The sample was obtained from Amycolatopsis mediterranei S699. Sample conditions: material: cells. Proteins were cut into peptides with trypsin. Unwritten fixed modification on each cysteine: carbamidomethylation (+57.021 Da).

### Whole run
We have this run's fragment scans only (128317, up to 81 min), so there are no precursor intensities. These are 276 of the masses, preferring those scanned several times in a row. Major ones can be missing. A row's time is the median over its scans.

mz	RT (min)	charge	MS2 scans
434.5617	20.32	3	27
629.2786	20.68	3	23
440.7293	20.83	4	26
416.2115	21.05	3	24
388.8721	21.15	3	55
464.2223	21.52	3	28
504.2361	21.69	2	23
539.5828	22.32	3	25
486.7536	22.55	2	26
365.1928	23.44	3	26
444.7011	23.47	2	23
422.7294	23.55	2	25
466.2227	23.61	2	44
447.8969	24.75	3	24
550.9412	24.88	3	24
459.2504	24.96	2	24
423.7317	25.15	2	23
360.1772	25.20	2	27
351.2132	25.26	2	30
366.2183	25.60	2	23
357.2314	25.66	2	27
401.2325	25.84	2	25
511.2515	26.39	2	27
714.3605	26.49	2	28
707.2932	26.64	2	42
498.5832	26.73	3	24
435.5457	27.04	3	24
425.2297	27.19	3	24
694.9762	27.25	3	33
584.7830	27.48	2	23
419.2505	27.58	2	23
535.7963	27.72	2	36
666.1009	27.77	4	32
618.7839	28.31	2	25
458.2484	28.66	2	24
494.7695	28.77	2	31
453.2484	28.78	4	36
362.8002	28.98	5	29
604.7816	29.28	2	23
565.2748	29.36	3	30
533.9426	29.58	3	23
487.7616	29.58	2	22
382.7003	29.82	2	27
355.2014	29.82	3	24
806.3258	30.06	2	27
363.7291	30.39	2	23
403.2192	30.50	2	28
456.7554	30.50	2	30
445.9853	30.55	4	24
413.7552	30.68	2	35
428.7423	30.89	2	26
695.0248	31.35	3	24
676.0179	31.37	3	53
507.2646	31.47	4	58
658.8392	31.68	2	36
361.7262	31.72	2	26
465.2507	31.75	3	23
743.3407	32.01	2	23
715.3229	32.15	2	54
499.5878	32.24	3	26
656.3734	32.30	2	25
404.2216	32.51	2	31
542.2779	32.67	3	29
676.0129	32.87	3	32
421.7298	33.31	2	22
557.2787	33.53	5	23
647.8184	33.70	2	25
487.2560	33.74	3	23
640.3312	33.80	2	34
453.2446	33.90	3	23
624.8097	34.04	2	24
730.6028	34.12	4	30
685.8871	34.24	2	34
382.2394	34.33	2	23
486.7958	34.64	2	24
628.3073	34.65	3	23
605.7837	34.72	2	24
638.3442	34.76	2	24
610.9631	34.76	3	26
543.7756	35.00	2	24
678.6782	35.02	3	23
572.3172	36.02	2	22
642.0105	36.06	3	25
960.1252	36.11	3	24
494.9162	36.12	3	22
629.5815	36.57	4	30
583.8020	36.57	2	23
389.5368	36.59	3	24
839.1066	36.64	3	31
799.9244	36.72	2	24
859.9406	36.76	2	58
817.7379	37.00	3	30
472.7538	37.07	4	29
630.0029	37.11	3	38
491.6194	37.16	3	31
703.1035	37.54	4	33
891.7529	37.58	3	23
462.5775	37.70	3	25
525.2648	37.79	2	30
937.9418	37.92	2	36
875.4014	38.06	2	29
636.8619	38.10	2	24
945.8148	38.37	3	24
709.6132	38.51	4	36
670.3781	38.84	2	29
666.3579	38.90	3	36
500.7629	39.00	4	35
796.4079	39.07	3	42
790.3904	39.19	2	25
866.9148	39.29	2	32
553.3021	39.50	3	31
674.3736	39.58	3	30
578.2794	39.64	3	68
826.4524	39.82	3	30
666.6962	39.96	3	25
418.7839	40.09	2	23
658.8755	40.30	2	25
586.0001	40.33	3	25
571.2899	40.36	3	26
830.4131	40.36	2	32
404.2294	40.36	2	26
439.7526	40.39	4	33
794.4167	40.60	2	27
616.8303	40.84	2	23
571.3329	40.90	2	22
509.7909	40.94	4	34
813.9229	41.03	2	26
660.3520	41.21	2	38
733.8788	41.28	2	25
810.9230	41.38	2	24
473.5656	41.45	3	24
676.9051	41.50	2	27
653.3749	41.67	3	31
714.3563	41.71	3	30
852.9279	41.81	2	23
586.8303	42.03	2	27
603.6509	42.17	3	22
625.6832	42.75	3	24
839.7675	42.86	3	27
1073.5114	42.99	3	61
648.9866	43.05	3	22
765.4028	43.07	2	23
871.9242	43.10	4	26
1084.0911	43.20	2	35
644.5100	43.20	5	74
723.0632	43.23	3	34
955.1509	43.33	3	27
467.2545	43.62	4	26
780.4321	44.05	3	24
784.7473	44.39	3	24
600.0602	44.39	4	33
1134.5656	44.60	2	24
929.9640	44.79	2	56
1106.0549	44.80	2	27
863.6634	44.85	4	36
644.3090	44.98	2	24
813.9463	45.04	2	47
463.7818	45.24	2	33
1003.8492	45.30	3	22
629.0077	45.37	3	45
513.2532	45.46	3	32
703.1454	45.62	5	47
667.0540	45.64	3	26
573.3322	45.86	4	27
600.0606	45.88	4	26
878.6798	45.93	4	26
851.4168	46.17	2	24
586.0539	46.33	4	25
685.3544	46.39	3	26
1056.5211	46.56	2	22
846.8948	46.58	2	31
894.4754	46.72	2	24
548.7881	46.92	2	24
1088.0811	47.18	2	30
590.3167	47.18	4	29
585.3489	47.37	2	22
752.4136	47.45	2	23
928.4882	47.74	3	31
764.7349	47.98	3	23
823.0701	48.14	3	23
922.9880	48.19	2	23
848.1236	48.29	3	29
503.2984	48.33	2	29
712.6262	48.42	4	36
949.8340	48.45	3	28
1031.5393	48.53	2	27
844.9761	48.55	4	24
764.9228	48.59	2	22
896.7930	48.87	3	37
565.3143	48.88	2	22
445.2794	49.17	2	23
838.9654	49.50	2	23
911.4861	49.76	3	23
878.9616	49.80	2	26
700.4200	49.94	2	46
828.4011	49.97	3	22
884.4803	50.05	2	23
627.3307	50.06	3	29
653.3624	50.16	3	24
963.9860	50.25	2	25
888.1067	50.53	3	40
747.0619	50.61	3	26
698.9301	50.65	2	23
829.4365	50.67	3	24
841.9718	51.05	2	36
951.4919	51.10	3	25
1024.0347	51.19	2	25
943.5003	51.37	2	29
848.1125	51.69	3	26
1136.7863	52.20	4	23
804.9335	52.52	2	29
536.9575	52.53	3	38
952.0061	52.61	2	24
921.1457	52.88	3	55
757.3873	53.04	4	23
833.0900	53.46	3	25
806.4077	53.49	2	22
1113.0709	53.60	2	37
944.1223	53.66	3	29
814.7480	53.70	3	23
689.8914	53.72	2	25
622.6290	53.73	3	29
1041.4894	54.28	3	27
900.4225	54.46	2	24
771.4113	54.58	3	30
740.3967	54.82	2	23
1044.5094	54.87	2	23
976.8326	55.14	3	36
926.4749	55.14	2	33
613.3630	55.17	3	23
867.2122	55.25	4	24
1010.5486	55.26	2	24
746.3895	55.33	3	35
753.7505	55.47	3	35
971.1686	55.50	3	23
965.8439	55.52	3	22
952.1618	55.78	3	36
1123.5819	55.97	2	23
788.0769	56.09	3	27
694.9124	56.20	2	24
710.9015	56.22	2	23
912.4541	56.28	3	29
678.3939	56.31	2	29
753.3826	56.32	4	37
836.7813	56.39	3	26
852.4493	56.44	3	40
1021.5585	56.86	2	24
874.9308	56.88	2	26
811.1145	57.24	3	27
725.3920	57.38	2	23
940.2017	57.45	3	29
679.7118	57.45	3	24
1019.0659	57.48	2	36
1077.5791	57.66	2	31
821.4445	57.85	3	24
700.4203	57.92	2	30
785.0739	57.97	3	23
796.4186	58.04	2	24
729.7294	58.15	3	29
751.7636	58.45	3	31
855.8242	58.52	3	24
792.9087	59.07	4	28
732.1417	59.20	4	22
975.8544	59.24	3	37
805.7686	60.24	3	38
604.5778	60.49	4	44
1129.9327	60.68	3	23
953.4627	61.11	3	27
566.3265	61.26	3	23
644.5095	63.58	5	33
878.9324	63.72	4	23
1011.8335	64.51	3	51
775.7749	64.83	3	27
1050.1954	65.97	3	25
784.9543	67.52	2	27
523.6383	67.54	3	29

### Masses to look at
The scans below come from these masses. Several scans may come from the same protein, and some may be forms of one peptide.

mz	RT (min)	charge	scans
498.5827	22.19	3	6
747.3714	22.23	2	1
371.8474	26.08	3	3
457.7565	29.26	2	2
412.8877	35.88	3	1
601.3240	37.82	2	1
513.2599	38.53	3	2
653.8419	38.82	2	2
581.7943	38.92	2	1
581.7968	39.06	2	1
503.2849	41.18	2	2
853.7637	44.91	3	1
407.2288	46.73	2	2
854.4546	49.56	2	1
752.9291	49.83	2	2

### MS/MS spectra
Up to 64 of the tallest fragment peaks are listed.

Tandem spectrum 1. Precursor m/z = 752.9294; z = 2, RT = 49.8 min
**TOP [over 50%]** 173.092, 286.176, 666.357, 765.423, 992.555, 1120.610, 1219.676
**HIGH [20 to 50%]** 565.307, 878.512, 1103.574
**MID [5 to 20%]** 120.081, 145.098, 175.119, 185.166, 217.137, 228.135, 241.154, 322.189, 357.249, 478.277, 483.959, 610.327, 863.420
Possible sequences:
1) TAIVQNLVTSGVFR [99%]
From: Beta-lactamase class B (RAM_41450, A0A9R0P5S5)
Identified fragments: imm(F) 120.081, a2 145.098, b2 173.092, y1 175.119, internal VQ 228.135, b3 286.176, y2 322.189, y4 478.277, y5 565.307, b6-17 610.327, y6 666.357, y7 765.423, y8 878.512, y9 992.555, y10-17 1103.574, y10 1120.610, y11 1219.676

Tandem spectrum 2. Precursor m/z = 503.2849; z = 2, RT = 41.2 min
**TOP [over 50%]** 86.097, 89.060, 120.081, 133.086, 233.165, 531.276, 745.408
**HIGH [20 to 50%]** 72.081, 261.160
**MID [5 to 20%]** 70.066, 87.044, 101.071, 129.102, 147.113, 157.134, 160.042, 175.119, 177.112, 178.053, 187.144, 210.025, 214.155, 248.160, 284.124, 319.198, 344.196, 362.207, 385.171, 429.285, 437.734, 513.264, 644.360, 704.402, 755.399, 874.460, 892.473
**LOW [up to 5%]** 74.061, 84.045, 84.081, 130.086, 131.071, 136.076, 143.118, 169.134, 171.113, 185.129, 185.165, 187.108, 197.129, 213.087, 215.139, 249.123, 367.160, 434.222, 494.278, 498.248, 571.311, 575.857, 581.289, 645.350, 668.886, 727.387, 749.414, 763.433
Possible sequences:
1) LFTLPDATK [99%]
From: Beta-lactamase class B (RAM_41450, A0A9R0P5S5)
Identified fragments: imm(P) 70.066, imm(T) 74.061, imm(K-17) 84.081, imm(L/I) 86.097, imm(F) 120.081, y1-18 129.102, y1-17 130.086, y1 147.113, internal TL-28 187.144, internal TL-18 197.129, internal PD 213.087, internal TL 215.139, a2 233.165, y2 248.160, internal FT 249.123, b2 261.160, internal PDA 284.124, y3 319.198, b3-18 344.196, b3 362.207, internal PDAT 385.171, y4 434.222, y8-18(2+) 437.734, prec-18(2+) 494.278, y5-18 513.264, y5 531.276, y6 644.360, y7 745.408, y8-18 874.460, y8 892.473

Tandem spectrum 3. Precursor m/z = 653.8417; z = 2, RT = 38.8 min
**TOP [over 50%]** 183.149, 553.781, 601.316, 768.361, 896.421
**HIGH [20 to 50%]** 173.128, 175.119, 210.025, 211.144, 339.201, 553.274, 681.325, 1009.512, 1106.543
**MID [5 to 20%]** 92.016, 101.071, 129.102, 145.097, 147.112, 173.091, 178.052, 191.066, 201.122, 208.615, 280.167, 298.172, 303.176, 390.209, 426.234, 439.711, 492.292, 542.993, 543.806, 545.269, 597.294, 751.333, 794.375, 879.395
Possible sequences:
1) ISPLQSQYSGAR [99%]
From: NLP/P60-family protein (RAM_11250, A0A9R0U7P6)
Identified fragments: imm(Q) 101.071, a2 173.128, y1 175.119, internal PL-28 183.149, b2 201.122, internal PL 211.144, b3-18 280.167, b3 298.172, y3 303.176, internal PLQ 339.201, y4 390.209, internal SPLQ 426.234, y8-18(2+) 439.711, y10-17(2+) 545.269, y5 553.274, y10(2+) 553.781, y11(2+) 597.294, y6 681.325, y7-17 751.333, y7 768.361, y8-17 879.395, y8 896.421, y9 1009.512, y10 1106.543

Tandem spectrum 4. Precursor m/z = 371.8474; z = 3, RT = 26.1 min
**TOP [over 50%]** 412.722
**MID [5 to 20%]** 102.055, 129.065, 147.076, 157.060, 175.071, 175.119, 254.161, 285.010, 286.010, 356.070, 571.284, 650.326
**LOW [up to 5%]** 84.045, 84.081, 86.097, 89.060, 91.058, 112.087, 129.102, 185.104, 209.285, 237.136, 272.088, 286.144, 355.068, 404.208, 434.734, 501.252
Possible sequences:
1) SSDPRPPSDR [90%]
From: Anti-sigma factor (RAM_26550, A0A9R0P033)
Identified fragments: imm(R-17) 112.087, a2 147.076, b2-18 157.060, b2 175.071, y1 175.119, internal PR 254.161, b3-18 272.088, y5(2+) 286.144, y7-17(2+) 404.208, y7(2+) 412.722, y5 571.284, internal PRPPSD 650.326

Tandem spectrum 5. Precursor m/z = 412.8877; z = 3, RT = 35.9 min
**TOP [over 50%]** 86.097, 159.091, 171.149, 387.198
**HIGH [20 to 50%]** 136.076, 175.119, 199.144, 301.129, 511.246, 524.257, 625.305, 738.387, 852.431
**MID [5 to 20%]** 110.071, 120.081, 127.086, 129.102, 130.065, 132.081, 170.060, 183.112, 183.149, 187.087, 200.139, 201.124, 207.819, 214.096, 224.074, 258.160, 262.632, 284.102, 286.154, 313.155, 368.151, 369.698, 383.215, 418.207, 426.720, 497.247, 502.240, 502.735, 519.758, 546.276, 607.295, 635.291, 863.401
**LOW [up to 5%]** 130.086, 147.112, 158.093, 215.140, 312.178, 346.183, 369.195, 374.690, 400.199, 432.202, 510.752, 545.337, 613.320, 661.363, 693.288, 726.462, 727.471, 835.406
Possible sequences:
1) VVWNLTHPDR [99%]
From: Beta-lactamase class B (RAM_41450, A0A9R0P5S5)
Identified fragments: imm(L/I) 86.097, imm(H) 110.071, y1-17 158.093, imm(W) 159.091, a2 171.149, y1 175.119, b2 199.144, internal LT 215.140, internal VW-28 258.160, y4(2+) 262.632, internal VW 286.154, internal WN 301.129, y5(2+) 313.155, y6(2+) 369.698, y3 387.198, internal VWN 400.199, y7-17(2+) 418.207, y7(2+) 426.720, y8-18(2+) 510.752, y8-17(2+) 511.246, y8(2+) 519.758, y4 524.257, y5-18 607.295, y5 625.305, y6 738.387, y7-17 835.406, y7 852.431

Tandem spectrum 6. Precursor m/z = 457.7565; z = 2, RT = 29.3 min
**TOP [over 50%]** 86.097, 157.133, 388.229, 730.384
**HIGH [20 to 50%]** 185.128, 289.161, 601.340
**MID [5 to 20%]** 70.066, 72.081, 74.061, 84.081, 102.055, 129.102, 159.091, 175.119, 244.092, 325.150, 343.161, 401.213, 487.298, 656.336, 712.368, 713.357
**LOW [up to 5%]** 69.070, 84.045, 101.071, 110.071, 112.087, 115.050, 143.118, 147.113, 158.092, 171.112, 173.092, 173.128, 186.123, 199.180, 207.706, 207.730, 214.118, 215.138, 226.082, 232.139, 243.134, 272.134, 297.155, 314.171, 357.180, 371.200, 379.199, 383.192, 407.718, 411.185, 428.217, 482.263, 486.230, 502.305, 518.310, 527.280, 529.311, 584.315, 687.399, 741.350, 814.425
Possible sequences:
1) AIENVVGGR [99%]
From: Beta-lactamase class B (RAM_41450, A0A9R0P5S5)
Identified fragments: imm(V) 72.081, imm(E-18) 84.045, imm(L/I) 86.097, imm(E) 102.055, imm(R-17) 112.087, internal GG 115.050, a2 157.133, y1-17 158.092, y1 175.119, b2 185.128, internal NV-28 186.123, internal NV 214.118, internal IE-28 215.138, internal EN-18 226.082, y2 232.139, internal IE 243.134, internal EN 244.092, y3-17 272.134, y3 289.161, b3 314.171, internal ENV-18 325.150, internal ENV 343.161, y7-17(2+) 357.180, y4-17 371.200, y4 388.229, b4-17 411.185, b4 428.217, y5 487.298, b5 527.280, y6-17 584.315, y6 601.340, y7-18 712.368, y7-17 713.357, y7 730.384
Likely also present: AREELGWKPER (3+, m/z 457.58): y3 401.213, b4 486.230, y4 529.311, b6 656.336

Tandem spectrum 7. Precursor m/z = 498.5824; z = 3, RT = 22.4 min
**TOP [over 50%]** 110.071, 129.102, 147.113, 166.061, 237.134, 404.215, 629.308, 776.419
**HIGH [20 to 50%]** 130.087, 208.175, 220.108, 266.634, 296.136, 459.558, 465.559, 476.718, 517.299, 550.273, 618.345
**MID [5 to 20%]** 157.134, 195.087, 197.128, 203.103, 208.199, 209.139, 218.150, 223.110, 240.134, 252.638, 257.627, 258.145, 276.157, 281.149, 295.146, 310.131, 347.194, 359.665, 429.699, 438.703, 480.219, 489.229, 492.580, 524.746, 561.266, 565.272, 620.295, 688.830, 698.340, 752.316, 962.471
Possible sequences:
1) VHTGHGEGTTIGAEK [99%]
From: Beta-lactamase class B (RAM_41450, A0A9R0P5S5)
Identified fragments: imm(H) 110.071, y1-18 129.102, y1-17 130.087, y1 147.113, internal GH 195.087, internal TT 203.103, a2 209.139, b2 237.134, b5-18(2+) 257.627, y2-18 258.145, b5(2+) 266.634, y2 276.157, b6(2+) 295.146, internal HTG 296.136, y3 347.194, b7(2+) 359.665, y4 404.215, b9-18(2+) 429.699, b9(2+) 438.703, y14(3+) 465.559, b10-18(2+) 480.219, b10(2+) 489.229, prec-18(3+) 492.580, y5 517.299, y11(2+) 550.273, b12-18(2+) 565.272, y6 618.345, y13-18(2+) 620.295, y13(2+) 629.308, y14-18(2+) 688.830, y8 776.419, y10 962.471

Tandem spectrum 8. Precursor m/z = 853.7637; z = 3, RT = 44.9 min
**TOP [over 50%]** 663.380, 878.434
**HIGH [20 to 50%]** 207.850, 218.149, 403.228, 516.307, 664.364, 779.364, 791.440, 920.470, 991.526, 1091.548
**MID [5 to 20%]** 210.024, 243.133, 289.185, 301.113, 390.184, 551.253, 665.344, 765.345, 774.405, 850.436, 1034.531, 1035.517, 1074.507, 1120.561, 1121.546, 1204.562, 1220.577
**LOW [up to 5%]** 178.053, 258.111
Possible sequences: no confident match

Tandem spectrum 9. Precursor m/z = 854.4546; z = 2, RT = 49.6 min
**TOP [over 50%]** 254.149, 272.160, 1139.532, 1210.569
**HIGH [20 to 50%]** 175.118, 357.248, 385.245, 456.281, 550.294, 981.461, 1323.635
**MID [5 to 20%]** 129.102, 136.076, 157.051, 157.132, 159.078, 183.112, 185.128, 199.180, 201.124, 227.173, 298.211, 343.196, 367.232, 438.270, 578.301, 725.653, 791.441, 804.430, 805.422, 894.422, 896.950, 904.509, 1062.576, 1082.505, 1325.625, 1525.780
Possible sequences:
1) LSALLAGTSTQDFLDR [90%]
From: NLP/P60-family protein (RAM_11250, A0A9R0U7P6)
Identified fragments: internal AL-28 157.132, internal SA 159.078, y1 175.118, b2-18 183.112, internal AL 185.128, internal LL-28 199.180, b2 201.124, internal LL 227.173, b3-18 254.149, b3 272.160, internal ALL 298.211, internal LAGT 343.196, a4 357.248, b4-18 367.232, b4 385.245, y4 550.294, y7 894.422, y8 981.461, y9 1082.505, y10 1139.532, y11 1210.569, y12 1323.635

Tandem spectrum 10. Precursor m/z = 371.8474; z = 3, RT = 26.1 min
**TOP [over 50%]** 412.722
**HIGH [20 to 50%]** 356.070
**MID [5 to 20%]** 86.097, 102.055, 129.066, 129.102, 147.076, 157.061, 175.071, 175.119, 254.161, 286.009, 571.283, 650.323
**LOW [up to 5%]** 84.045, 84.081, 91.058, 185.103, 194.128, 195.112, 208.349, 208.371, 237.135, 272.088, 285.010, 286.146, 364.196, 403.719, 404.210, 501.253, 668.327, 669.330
Same precursor as scan 4 and at about the same time. The peaks in common include that scan's b2, y1, y5, y5(2+) and y7(2+).
Possible sequences:
1) SSDPRPPSDR [99%]
From: Anti-sigma factor (RAM_26550, A0A9R0P033)
Identified fragments: a2 147.076, b2-18 157.061, b2 175.071, y1 175.119, internal PP 195.112, internal PR 254.161, b3-18 272.088, y5(2+) 286.146, y6(2+) 364.196, y7-18(2+) 403.719, y7-17(2+) 404.210, y7(2+) 412.722, y5 571.283, internal PRPPSD 650.323

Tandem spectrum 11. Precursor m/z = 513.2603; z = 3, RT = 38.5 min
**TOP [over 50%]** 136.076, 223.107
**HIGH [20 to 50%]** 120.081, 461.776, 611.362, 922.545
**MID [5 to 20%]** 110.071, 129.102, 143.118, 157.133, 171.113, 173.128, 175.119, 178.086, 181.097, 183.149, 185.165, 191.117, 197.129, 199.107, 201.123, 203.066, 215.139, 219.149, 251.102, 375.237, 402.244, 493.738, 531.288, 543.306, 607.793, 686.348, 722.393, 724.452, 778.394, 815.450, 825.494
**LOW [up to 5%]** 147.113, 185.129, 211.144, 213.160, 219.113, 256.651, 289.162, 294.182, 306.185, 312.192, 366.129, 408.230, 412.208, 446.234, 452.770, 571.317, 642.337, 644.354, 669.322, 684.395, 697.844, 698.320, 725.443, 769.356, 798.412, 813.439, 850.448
Possible sequences:
1) SYSDYPTIVHSIR [99%]
From: Beta-lactamase class B (RAM_41450, A0A9R0P5S5)
Identified fragments: imm(H) 110.071, imm(Y) 136.076, internal PT-28 171.113, internal SI-28 173.128, y1 175.119, internal PT-18 181.097, internal IV-28 185.165, internal TI-18 197.129, internal PT 199.107, internal SI 201.123, internal SD 203.066, internal IV 213.160, internal TI 215.139, a2 223.107, b2 251.102, y4(2+) 256.651, internal PTI-18 294.182, y5(2+) 306.185, internal PTI 312.192, internal YSD 366.129, y3 375.237, y8-18(2+) 452.770, y8(2+) 461.776, y9(2+) 543.306, y5 611.362, y6 724.452, y7 825.494, y8 922.545

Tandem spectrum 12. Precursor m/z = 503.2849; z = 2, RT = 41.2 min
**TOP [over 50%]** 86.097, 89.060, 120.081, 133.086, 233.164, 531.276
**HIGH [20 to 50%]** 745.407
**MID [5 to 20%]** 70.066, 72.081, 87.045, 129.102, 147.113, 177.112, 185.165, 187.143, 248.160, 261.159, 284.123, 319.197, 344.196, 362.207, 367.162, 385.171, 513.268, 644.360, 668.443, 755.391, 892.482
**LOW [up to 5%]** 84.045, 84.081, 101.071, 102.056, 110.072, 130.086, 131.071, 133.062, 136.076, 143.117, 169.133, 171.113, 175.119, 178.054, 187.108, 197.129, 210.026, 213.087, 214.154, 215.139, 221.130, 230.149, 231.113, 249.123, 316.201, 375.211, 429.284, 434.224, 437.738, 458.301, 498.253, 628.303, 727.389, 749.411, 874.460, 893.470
The same precursor as scan 2 and at about the same time. The peaks in common include that scan's y1, y2, y3, y4, y5, y6, y7 and y8.
Possible sequences:
1) LFTLPDATK [99%]
From: Beta-lactamase class B (RAM_41450, A0A9R0P5S5)
Identified fragments: imm(P) 70.066, imm(K-17) 84.081, imm(L/I) 86.097, imm(F) 120.081, y1-18 129.102, y1-17 130.086, y1 147.113, internal TL-28 187.143, internal TL-18 197.129, internal PD 213.087, internal TL 215.139, internal FT-28 221.130, y2-18 230.149, internal FT-18 231.113, a2 233.164, y2 248.160, internal FT 249.123, b2 261.159, internal PDA 284.123, y3 319.197, b3-18 344.196, b3 362.207, internal PDAT 385.171, y4 434.224, y8-18(2+) 437.738, y5-18 513.268, y5 531.276, y6 644.360, y7 745.407, y8-18 874.460, y8 892.482

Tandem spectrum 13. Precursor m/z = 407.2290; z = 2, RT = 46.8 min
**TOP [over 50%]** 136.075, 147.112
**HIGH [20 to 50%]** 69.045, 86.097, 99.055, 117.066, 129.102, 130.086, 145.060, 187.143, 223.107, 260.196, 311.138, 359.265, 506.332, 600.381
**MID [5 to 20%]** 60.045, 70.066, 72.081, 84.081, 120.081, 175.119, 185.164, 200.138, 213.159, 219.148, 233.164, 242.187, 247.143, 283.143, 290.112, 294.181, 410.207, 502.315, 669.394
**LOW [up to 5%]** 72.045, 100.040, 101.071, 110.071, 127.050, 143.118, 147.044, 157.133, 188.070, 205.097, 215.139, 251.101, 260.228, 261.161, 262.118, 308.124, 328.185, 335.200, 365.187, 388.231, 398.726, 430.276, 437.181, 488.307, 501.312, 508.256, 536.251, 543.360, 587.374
Possible sequences:
1) GSYFVIK [99%]
From: Phage tail protein (RAM_35945, A0A9R0P3N5)
Identified fragments: imm(S) 60.045, imm(V) 72.081, imm(K-17) 84.081, imm(L/I) 86.097, a2 117.066, imm(F) 120.081, b2-18 127.050, y1-18 129.102, y1-17 130.086, imm(Y) 136.075, b2 145.060, y1 147.112, internal VI-28 185.164, internal VI 213.159, internal FV-28 219.148, internal SY-28 223.107, y2-18 242.187, internal FV 247.143, internal SY 251.101, y2 260.196, internal YF-28 283.143, b3-18 290.112, b3 308.124, internal YF 311.138, y5(2+) 335.200, y3 359.265, internal YFV 410.207, b4-18 437.181, y4 506.332, b5-18 536.251, y5 669.394

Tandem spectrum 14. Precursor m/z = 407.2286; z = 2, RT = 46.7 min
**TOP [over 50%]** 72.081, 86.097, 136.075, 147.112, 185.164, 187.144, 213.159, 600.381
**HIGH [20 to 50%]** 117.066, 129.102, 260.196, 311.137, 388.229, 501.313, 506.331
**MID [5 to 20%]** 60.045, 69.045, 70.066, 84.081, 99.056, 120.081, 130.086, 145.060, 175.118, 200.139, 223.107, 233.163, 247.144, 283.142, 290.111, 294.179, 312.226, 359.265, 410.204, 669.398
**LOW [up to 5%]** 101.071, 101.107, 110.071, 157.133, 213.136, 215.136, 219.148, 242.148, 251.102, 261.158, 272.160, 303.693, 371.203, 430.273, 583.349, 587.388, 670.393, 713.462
Same precursor as scan 13 and at about the same time. Recurring here: that scan's b2, y1, y2, y3, y4 and y5.
Possible sequences:
1) GSYFVIK [99%]
From: Phage tail protein (RAM_35945, A0A9R0P3N5)
Identified fragments: imm(S) 60.045, imm(V) 72.081, imm(K-17) 84.081, imm(L/I) 86.097, imm(K) 101.107, a2 117.066, imm(F) 120.081, y1-18 129.102, y1-17 130.086, imm(Y) 136.075, b2 145.060, y1 147.112, internal VI-28 185.164, internal VI 213.159, internal FV-28 219.148, internal SY-28 223.107, internal FV 247.144, internal SY 251.102, y2 260.196, internal YF-28 283.142, b3-18 290.111, internal YF 311.137, y3 359.265, internal YFV 410.204, y4 506.331, y5 669.398

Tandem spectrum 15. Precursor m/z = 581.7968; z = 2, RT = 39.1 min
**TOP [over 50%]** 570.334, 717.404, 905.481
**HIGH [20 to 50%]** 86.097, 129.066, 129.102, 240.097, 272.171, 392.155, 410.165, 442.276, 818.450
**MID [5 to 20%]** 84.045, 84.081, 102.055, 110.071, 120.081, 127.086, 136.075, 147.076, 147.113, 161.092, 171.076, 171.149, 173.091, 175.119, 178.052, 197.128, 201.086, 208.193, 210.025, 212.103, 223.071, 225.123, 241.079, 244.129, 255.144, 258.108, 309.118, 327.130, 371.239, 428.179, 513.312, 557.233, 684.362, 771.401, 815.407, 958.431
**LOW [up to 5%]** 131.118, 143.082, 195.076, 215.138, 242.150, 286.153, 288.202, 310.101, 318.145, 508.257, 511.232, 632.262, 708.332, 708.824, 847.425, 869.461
Possible sequences:
1) EQSTFGAAVPR [99%]
From: NLP/P60-family protein (RAM_11250, A0A9R0U7P6)
Identified fragments: imm(E-18) 84.045, a1 102.055, imm(F) 120.081, internal GA 129.066, internal AA 143.082, y1 175.119, internal VP 197.128, b2-18 240.097, b2-17 241.079, internal AAV 242.150, y2-17 255.144, b2 258.108, y2 272.171, b3-18 327.130, y3 371.239, b4-18 428.179, y4 442.276, y5 513.312, y6 570.334, b6-18 632.262, y7 717.404, y8 818.450, y9 905.481

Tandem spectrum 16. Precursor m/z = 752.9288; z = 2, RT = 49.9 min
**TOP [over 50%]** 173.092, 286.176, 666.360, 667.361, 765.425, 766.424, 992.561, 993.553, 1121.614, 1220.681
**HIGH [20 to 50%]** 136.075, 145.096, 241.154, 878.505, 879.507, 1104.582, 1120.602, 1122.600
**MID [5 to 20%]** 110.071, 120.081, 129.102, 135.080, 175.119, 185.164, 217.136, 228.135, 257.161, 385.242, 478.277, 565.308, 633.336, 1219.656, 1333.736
Same precursor as scan 1 and at about the same time. Recurring here: scan 1's y4, y5, y6, y7, y8, y9, y10 and y11.
Possible sequences:
1) TAIVQNLVTSGVFR [99%]
From: Beta-lactamase class B (RAM_41450, A0A9R0P5S5)
Identified fragments: imm(F) 120.081, a2 145.096, b2 173.092, y1 175.119, internal VQ 228.135, b3 286.176, b4 385.242, y4 478.277, y5 565.308, y6 666.360, y7 765.425, y8 878.505, y9 992.561, y10 1120.602, y11 1219.656

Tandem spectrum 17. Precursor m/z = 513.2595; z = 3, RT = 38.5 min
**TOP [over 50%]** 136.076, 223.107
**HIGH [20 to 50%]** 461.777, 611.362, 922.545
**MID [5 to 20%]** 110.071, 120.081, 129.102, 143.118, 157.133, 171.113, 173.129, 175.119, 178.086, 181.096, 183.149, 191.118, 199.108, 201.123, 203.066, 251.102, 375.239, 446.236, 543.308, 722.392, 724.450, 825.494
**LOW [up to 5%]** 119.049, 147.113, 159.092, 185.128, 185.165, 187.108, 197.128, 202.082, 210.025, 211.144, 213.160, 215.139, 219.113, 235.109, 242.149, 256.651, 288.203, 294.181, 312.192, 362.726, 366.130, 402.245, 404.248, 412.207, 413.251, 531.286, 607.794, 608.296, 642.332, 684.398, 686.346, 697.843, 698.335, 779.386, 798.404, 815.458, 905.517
The same precursor as scan 11 and at about the same time. Shared peaks include scan 11's y3, y4(2+), y5, y6, y7, y8, y8(2+) and y9(2+).
Possible sequences:
1) SYSDYPTIVHSIR [99%]
From: Beta-lactamase class B (RAM_41450, A0A9R0P5S5)
Identified fragments: imm(H) 110.071, imm(Y) 136.076, internal PT-28 171.113, internal SI-28 173.129, y1 175.119, internal PT-18 181.096, internal IV-28 185.165, internal TI-18 197.128, internal PT 199.108, internal SI 201.123, internal SD 203.066, internal IV 213.160, internal TI 215.139, a2 223.107, b2 251.102, y4(2+) 256.651, y2 288.203, internal PTI-18 294.181, internal PTI 312.192, y6(2+) 362.726, internal YSD 366.130, y3 375.239, y7-18(2+) 404.248, y7(2+) 413.251, y8(2+) 461.777, y9(2+) 543.308, y5 611.362, y6 724.450, y7 825.494, y8-17 905.517, y8 922.545

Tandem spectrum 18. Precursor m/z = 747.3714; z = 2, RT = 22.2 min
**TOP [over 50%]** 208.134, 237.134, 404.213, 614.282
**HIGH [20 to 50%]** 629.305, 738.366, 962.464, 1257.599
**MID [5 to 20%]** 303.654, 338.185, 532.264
The same neutral mass as scan 7, in a different charge state and at about the same time. Shared peaks include that scan's b2, y4, y10 and y13(2+).
Possible sequences:
1) VHTGHGEGTTIGAEK [90%]
From: Beta-lactamase class B (RAM_41450, A0A9R0P5S5)
Identified fragments: b2 237.134, b3 338.185, y4 404.213, b5 532.264, y13(2+) 629.305, prec-18(2+) 738.366, y10 962.464, y13 1257.599

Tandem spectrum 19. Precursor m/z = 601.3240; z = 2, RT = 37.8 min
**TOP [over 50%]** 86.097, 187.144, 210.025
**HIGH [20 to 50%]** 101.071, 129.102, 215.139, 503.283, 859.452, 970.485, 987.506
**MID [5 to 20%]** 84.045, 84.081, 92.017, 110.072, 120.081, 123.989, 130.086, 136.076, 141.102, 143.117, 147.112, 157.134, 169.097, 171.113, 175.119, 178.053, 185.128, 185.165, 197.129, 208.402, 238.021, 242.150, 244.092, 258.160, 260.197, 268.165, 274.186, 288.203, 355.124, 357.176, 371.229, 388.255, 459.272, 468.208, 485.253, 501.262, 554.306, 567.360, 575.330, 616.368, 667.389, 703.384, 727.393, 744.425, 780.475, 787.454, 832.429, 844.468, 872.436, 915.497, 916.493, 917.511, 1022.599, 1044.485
Possible sequences:
1) TLQDQIDQIK [99%]
From: NLP/P60-family protein (RAM_11250, A0A9R0U7P6)
Identified fragments: imm(Q-17) 84.045, imm(K-17) 84.081, imm(L/I) 86.097, imm(Q) 101.071, y1-18 129.102, y1-17 130.086, y1 147.112, a2 187.144, b2-18 197.129, b2 215.139, internal LQ 242.150, internal QD 244.092, y2 260.197, internal LQD 357.176, y3-17 371.229, y3 388.255, y8-18(2+) 485.253, y4 503.283, y5 616.368, y6-17 727.393, y6 744.425, y7 859.452, y8-17 970.485, y8 987.506

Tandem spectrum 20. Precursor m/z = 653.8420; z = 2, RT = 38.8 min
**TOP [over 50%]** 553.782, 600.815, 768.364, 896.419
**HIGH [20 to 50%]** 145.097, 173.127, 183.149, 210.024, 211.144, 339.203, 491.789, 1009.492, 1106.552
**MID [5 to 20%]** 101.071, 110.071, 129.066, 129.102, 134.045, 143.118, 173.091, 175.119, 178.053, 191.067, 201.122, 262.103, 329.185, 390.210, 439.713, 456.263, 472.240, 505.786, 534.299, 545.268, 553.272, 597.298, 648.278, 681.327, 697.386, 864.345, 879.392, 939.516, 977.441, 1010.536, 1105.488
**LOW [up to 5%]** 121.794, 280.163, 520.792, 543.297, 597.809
The same precursor as scan 3 and at about the same time. The peaks in common include scan 3's y5, y6, y7, y8, y9, y10, y10(2+) and y11(2+).
Possible sequences:
1) ISPLQSQYSGAR [99%]
From: NLP/P60-family protein (RAM_11250, A0A9R0U7P6)
Identified fragments: imm(Q) 101.071, internal GA 129.066, a2 173.127, y1 175.119, internal PL-28 183.149, b2 201.122, internal PL 211.144, b3-18 280.163, internal PLQ 339.203, y4 390.210, y8-18(2+) 439.713, y10-17(2+) 545.268, y5 553.272, y10(2+) 553.782, y11(2+) 597.298, y6 681.327, y7 768.364, y8-17 879.392, y8 896.419, y9 1009.492, y10 1106.552

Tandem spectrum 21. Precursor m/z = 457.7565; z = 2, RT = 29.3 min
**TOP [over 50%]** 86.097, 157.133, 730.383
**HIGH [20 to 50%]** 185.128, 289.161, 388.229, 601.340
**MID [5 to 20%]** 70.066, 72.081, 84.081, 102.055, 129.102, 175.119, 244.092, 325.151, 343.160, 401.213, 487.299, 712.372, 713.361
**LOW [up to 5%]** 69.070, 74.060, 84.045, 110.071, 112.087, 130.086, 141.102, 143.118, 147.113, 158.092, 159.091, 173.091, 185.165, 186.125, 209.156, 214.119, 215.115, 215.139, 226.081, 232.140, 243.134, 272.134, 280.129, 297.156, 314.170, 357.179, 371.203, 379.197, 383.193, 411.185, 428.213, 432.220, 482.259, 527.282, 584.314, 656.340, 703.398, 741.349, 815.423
Same precursor as scan 6 and at about the same time. Recurring here: that scan's b5, y1, y2, y3, y4, y5, y6 and y7.
Possible sequences:
1) AIENVVGGR [99%]
From: Beta-lactamase class B (RAM_41450, A0A9R0P5S5)
Identified fragments: imm(V) 72.081, imm(E-18) 84.045, imm(L/I) 86.097, imm(E) 102.055, imm(R-17) 112.087, a2 157.133, y1-17 158.092, y1 175.119, b2 185.128, internal NV-28 186.125, internal NV 214.119, y2-17 215.115, internal IE-28 215.139, internal EN-18 226.081, y2 232.140, internal IE 243.134, internal EN 244.092, y3-17 272.134, y3 289.161, b3 314.170, internal ENV-18 325.151, internal ENV 343.160, y7-17(2+) 357.179, y4-17 371.203, y4 388.229, b4-17 411.185, b4 428.213, y5 487.299, b5 527.282, y6-17 584.314, y6 601.340, y7-18 712.372, y7-17 713.361, y7 730.383

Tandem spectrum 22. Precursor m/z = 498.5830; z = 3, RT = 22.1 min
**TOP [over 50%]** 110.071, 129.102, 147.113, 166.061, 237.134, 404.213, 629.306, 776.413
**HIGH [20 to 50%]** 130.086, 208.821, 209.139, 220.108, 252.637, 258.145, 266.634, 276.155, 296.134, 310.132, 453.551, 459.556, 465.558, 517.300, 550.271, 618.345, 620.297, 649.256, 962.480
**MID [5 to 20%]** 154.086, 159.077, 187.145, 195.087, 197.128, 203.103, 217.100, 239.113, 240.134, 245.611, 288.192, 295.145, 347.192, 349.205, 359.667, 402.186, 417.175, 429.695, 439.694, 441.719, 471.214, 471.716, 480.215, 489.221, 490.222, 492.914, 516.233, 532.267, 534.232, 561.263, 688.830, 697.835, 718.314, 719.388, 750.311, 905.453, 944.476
The same neutral mass as scan 18, at another charge and at about the same time. Recurring here: that scan's b2, b5, y4, y10 and y13(2+).
Possible sequences:
1) VHTGHGEGTTIGAEK [99%]
From: Beta-lactamase class B (RAM_41450, A0A9R0P5S5)
Identified fragments: imm(H) 110.071, y1-18 129.102, y1-17 130.086, y1 147.113, internal TG 159.077, internal GH 195.087, internal TT 203.103, a2 209.139, b2 237.134, internal HT 239.113, y2-18 258.145, b5(2+) 266.634, y2 276.155, b6(2+) 295.145, internal HTG 296.134, y3 347.192, b7(2+) 359.667, y4 404.213, b9-18(2+) 429.695, y14(3+) 465.558, b10-18(2+) 480.215, b10(2+) 489.221, y5 517.300, b5 532.267, y11(2+) 550.271, y6 618.345, y13-18(2+) 620.297, y13(2+) 629.306, y14-18(2+) 688.830, y14(2+) 697.835, y7 719.388, y8 776.413, y9 905.453, y10 962.480

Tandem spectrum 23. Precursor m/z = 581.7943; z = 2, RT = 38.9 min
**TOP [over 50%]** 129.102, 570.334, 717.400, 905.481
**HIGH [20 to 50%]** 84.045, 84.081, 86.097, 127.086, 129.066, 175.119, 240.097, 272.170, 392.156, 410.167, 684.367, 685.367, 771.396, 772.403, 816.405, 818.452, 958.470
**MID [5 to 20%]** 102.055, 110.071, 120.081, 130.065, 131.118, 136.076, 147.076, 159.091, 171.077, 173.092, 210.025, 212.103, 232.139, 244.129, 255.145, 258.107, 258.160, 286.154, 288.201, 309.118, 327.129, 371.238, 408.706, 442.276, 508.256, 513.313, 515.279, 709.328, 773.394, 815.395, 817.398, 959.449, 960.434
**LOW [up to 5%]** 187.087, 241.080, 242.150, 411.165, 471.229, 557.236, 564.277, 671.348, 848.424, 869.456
Same precursor as scan 15 and at about the same time. Shared peaks include scan 15's y2, y3, y4, y5, y6, y7, y8 and y9.
Possible sequences:
1) EQSTFGAAVPR [99%]
From: NLP/P60-family protein (RAM_11250, A0A9R0U7P6)
Identified fragments: imm(E-18) 84.045, a1 102.055, imm(F) 120.081, internal GA 129.066, y1 175.119, b2-18 240.097, b2-17 241.080, internal AAV 242.150, y2-17 255.145, b2 258.107, y2 272.170, b3-18 327.129, y3 371.238, y4 442.276, y5 513.313, y6 570.334, y7 717.400, y8 818.452, y9 905.481

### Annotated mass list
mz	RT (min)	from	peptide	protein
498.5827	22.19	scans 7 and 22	VHTGHGEGTTIGAEK	Beta-lactamase class B (A0A9R0P5S5)
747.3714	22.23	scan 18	VHTGHGEGTTIGAEK	Beta-lactamase class B (A0A9R0P5S5)
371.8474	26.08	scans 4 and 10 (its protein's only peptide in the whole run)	SSDPRPPSDR	Anti-sigma factor (A0A9R0P033) (rests on one peptide)
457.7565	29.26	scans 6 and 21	AIENVVGGR	Beta-lactamase class B (A0A9R0P5S5)
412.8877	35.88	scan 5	VVWNLTHPDR	Beta-lactamase class B (A0A9R0P5S5)
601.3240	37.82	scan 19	TLQDQIDQIK	NLP/P60-family protein (A0A9R0U7P6)
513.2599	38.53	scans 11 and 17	SYSDYPTIVHSIR	Beta-lactamase class B (A0A9R0P5S5)
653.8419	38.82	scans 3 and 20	ISPLQSQYSGAR	NLP/P60-family protein (A0A9R0U7P6)
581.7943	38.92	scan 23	EQSTFGAAVPR	NLP/P60-family protein (A0A9R0U7P6)
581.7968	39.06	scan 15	EQSTFGAAVPR	NLP/P60-family protein (A0A9R0U7P6)
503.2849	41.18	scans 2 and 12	LFTLPDATK	Beta-lactamase class B (A0A9R0P5S5)
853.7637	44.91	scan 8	unknown	-
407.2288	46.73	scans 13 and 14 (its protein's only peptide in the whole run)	GSYFVIK	Phage tail protein (A0A9R0P3N5) (rests on one peptide)
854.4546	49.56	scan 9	LSALLAGTSTQDFLDR	NLP/P60-family protein (A0A9R0U7P6)
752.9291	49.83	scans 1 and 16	TAIVQNLVTSGVFR	Beta-lactamase class B (A0A9R0P5S5)

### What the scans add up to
- Scans 1, 2, 5, 6, 7, 11, 12, 16, 17, 18, 21 and 22: 6 peptides of Beta-lactamase class B (RAM_41450, A0A9R0P5S5). These scans cover residues 2-15, 47-55, 92-101, 160-172 and 175-198 of its 207 residues.
- Scans 3, 9, 15, 19, 20 and 23: 4 peptides of NLP/P60-family protein (RAM_11250, A0A9R0U7P6). These scans cover residues 125-140, 199-208, 288-298 and 337-348 of its 352 residues.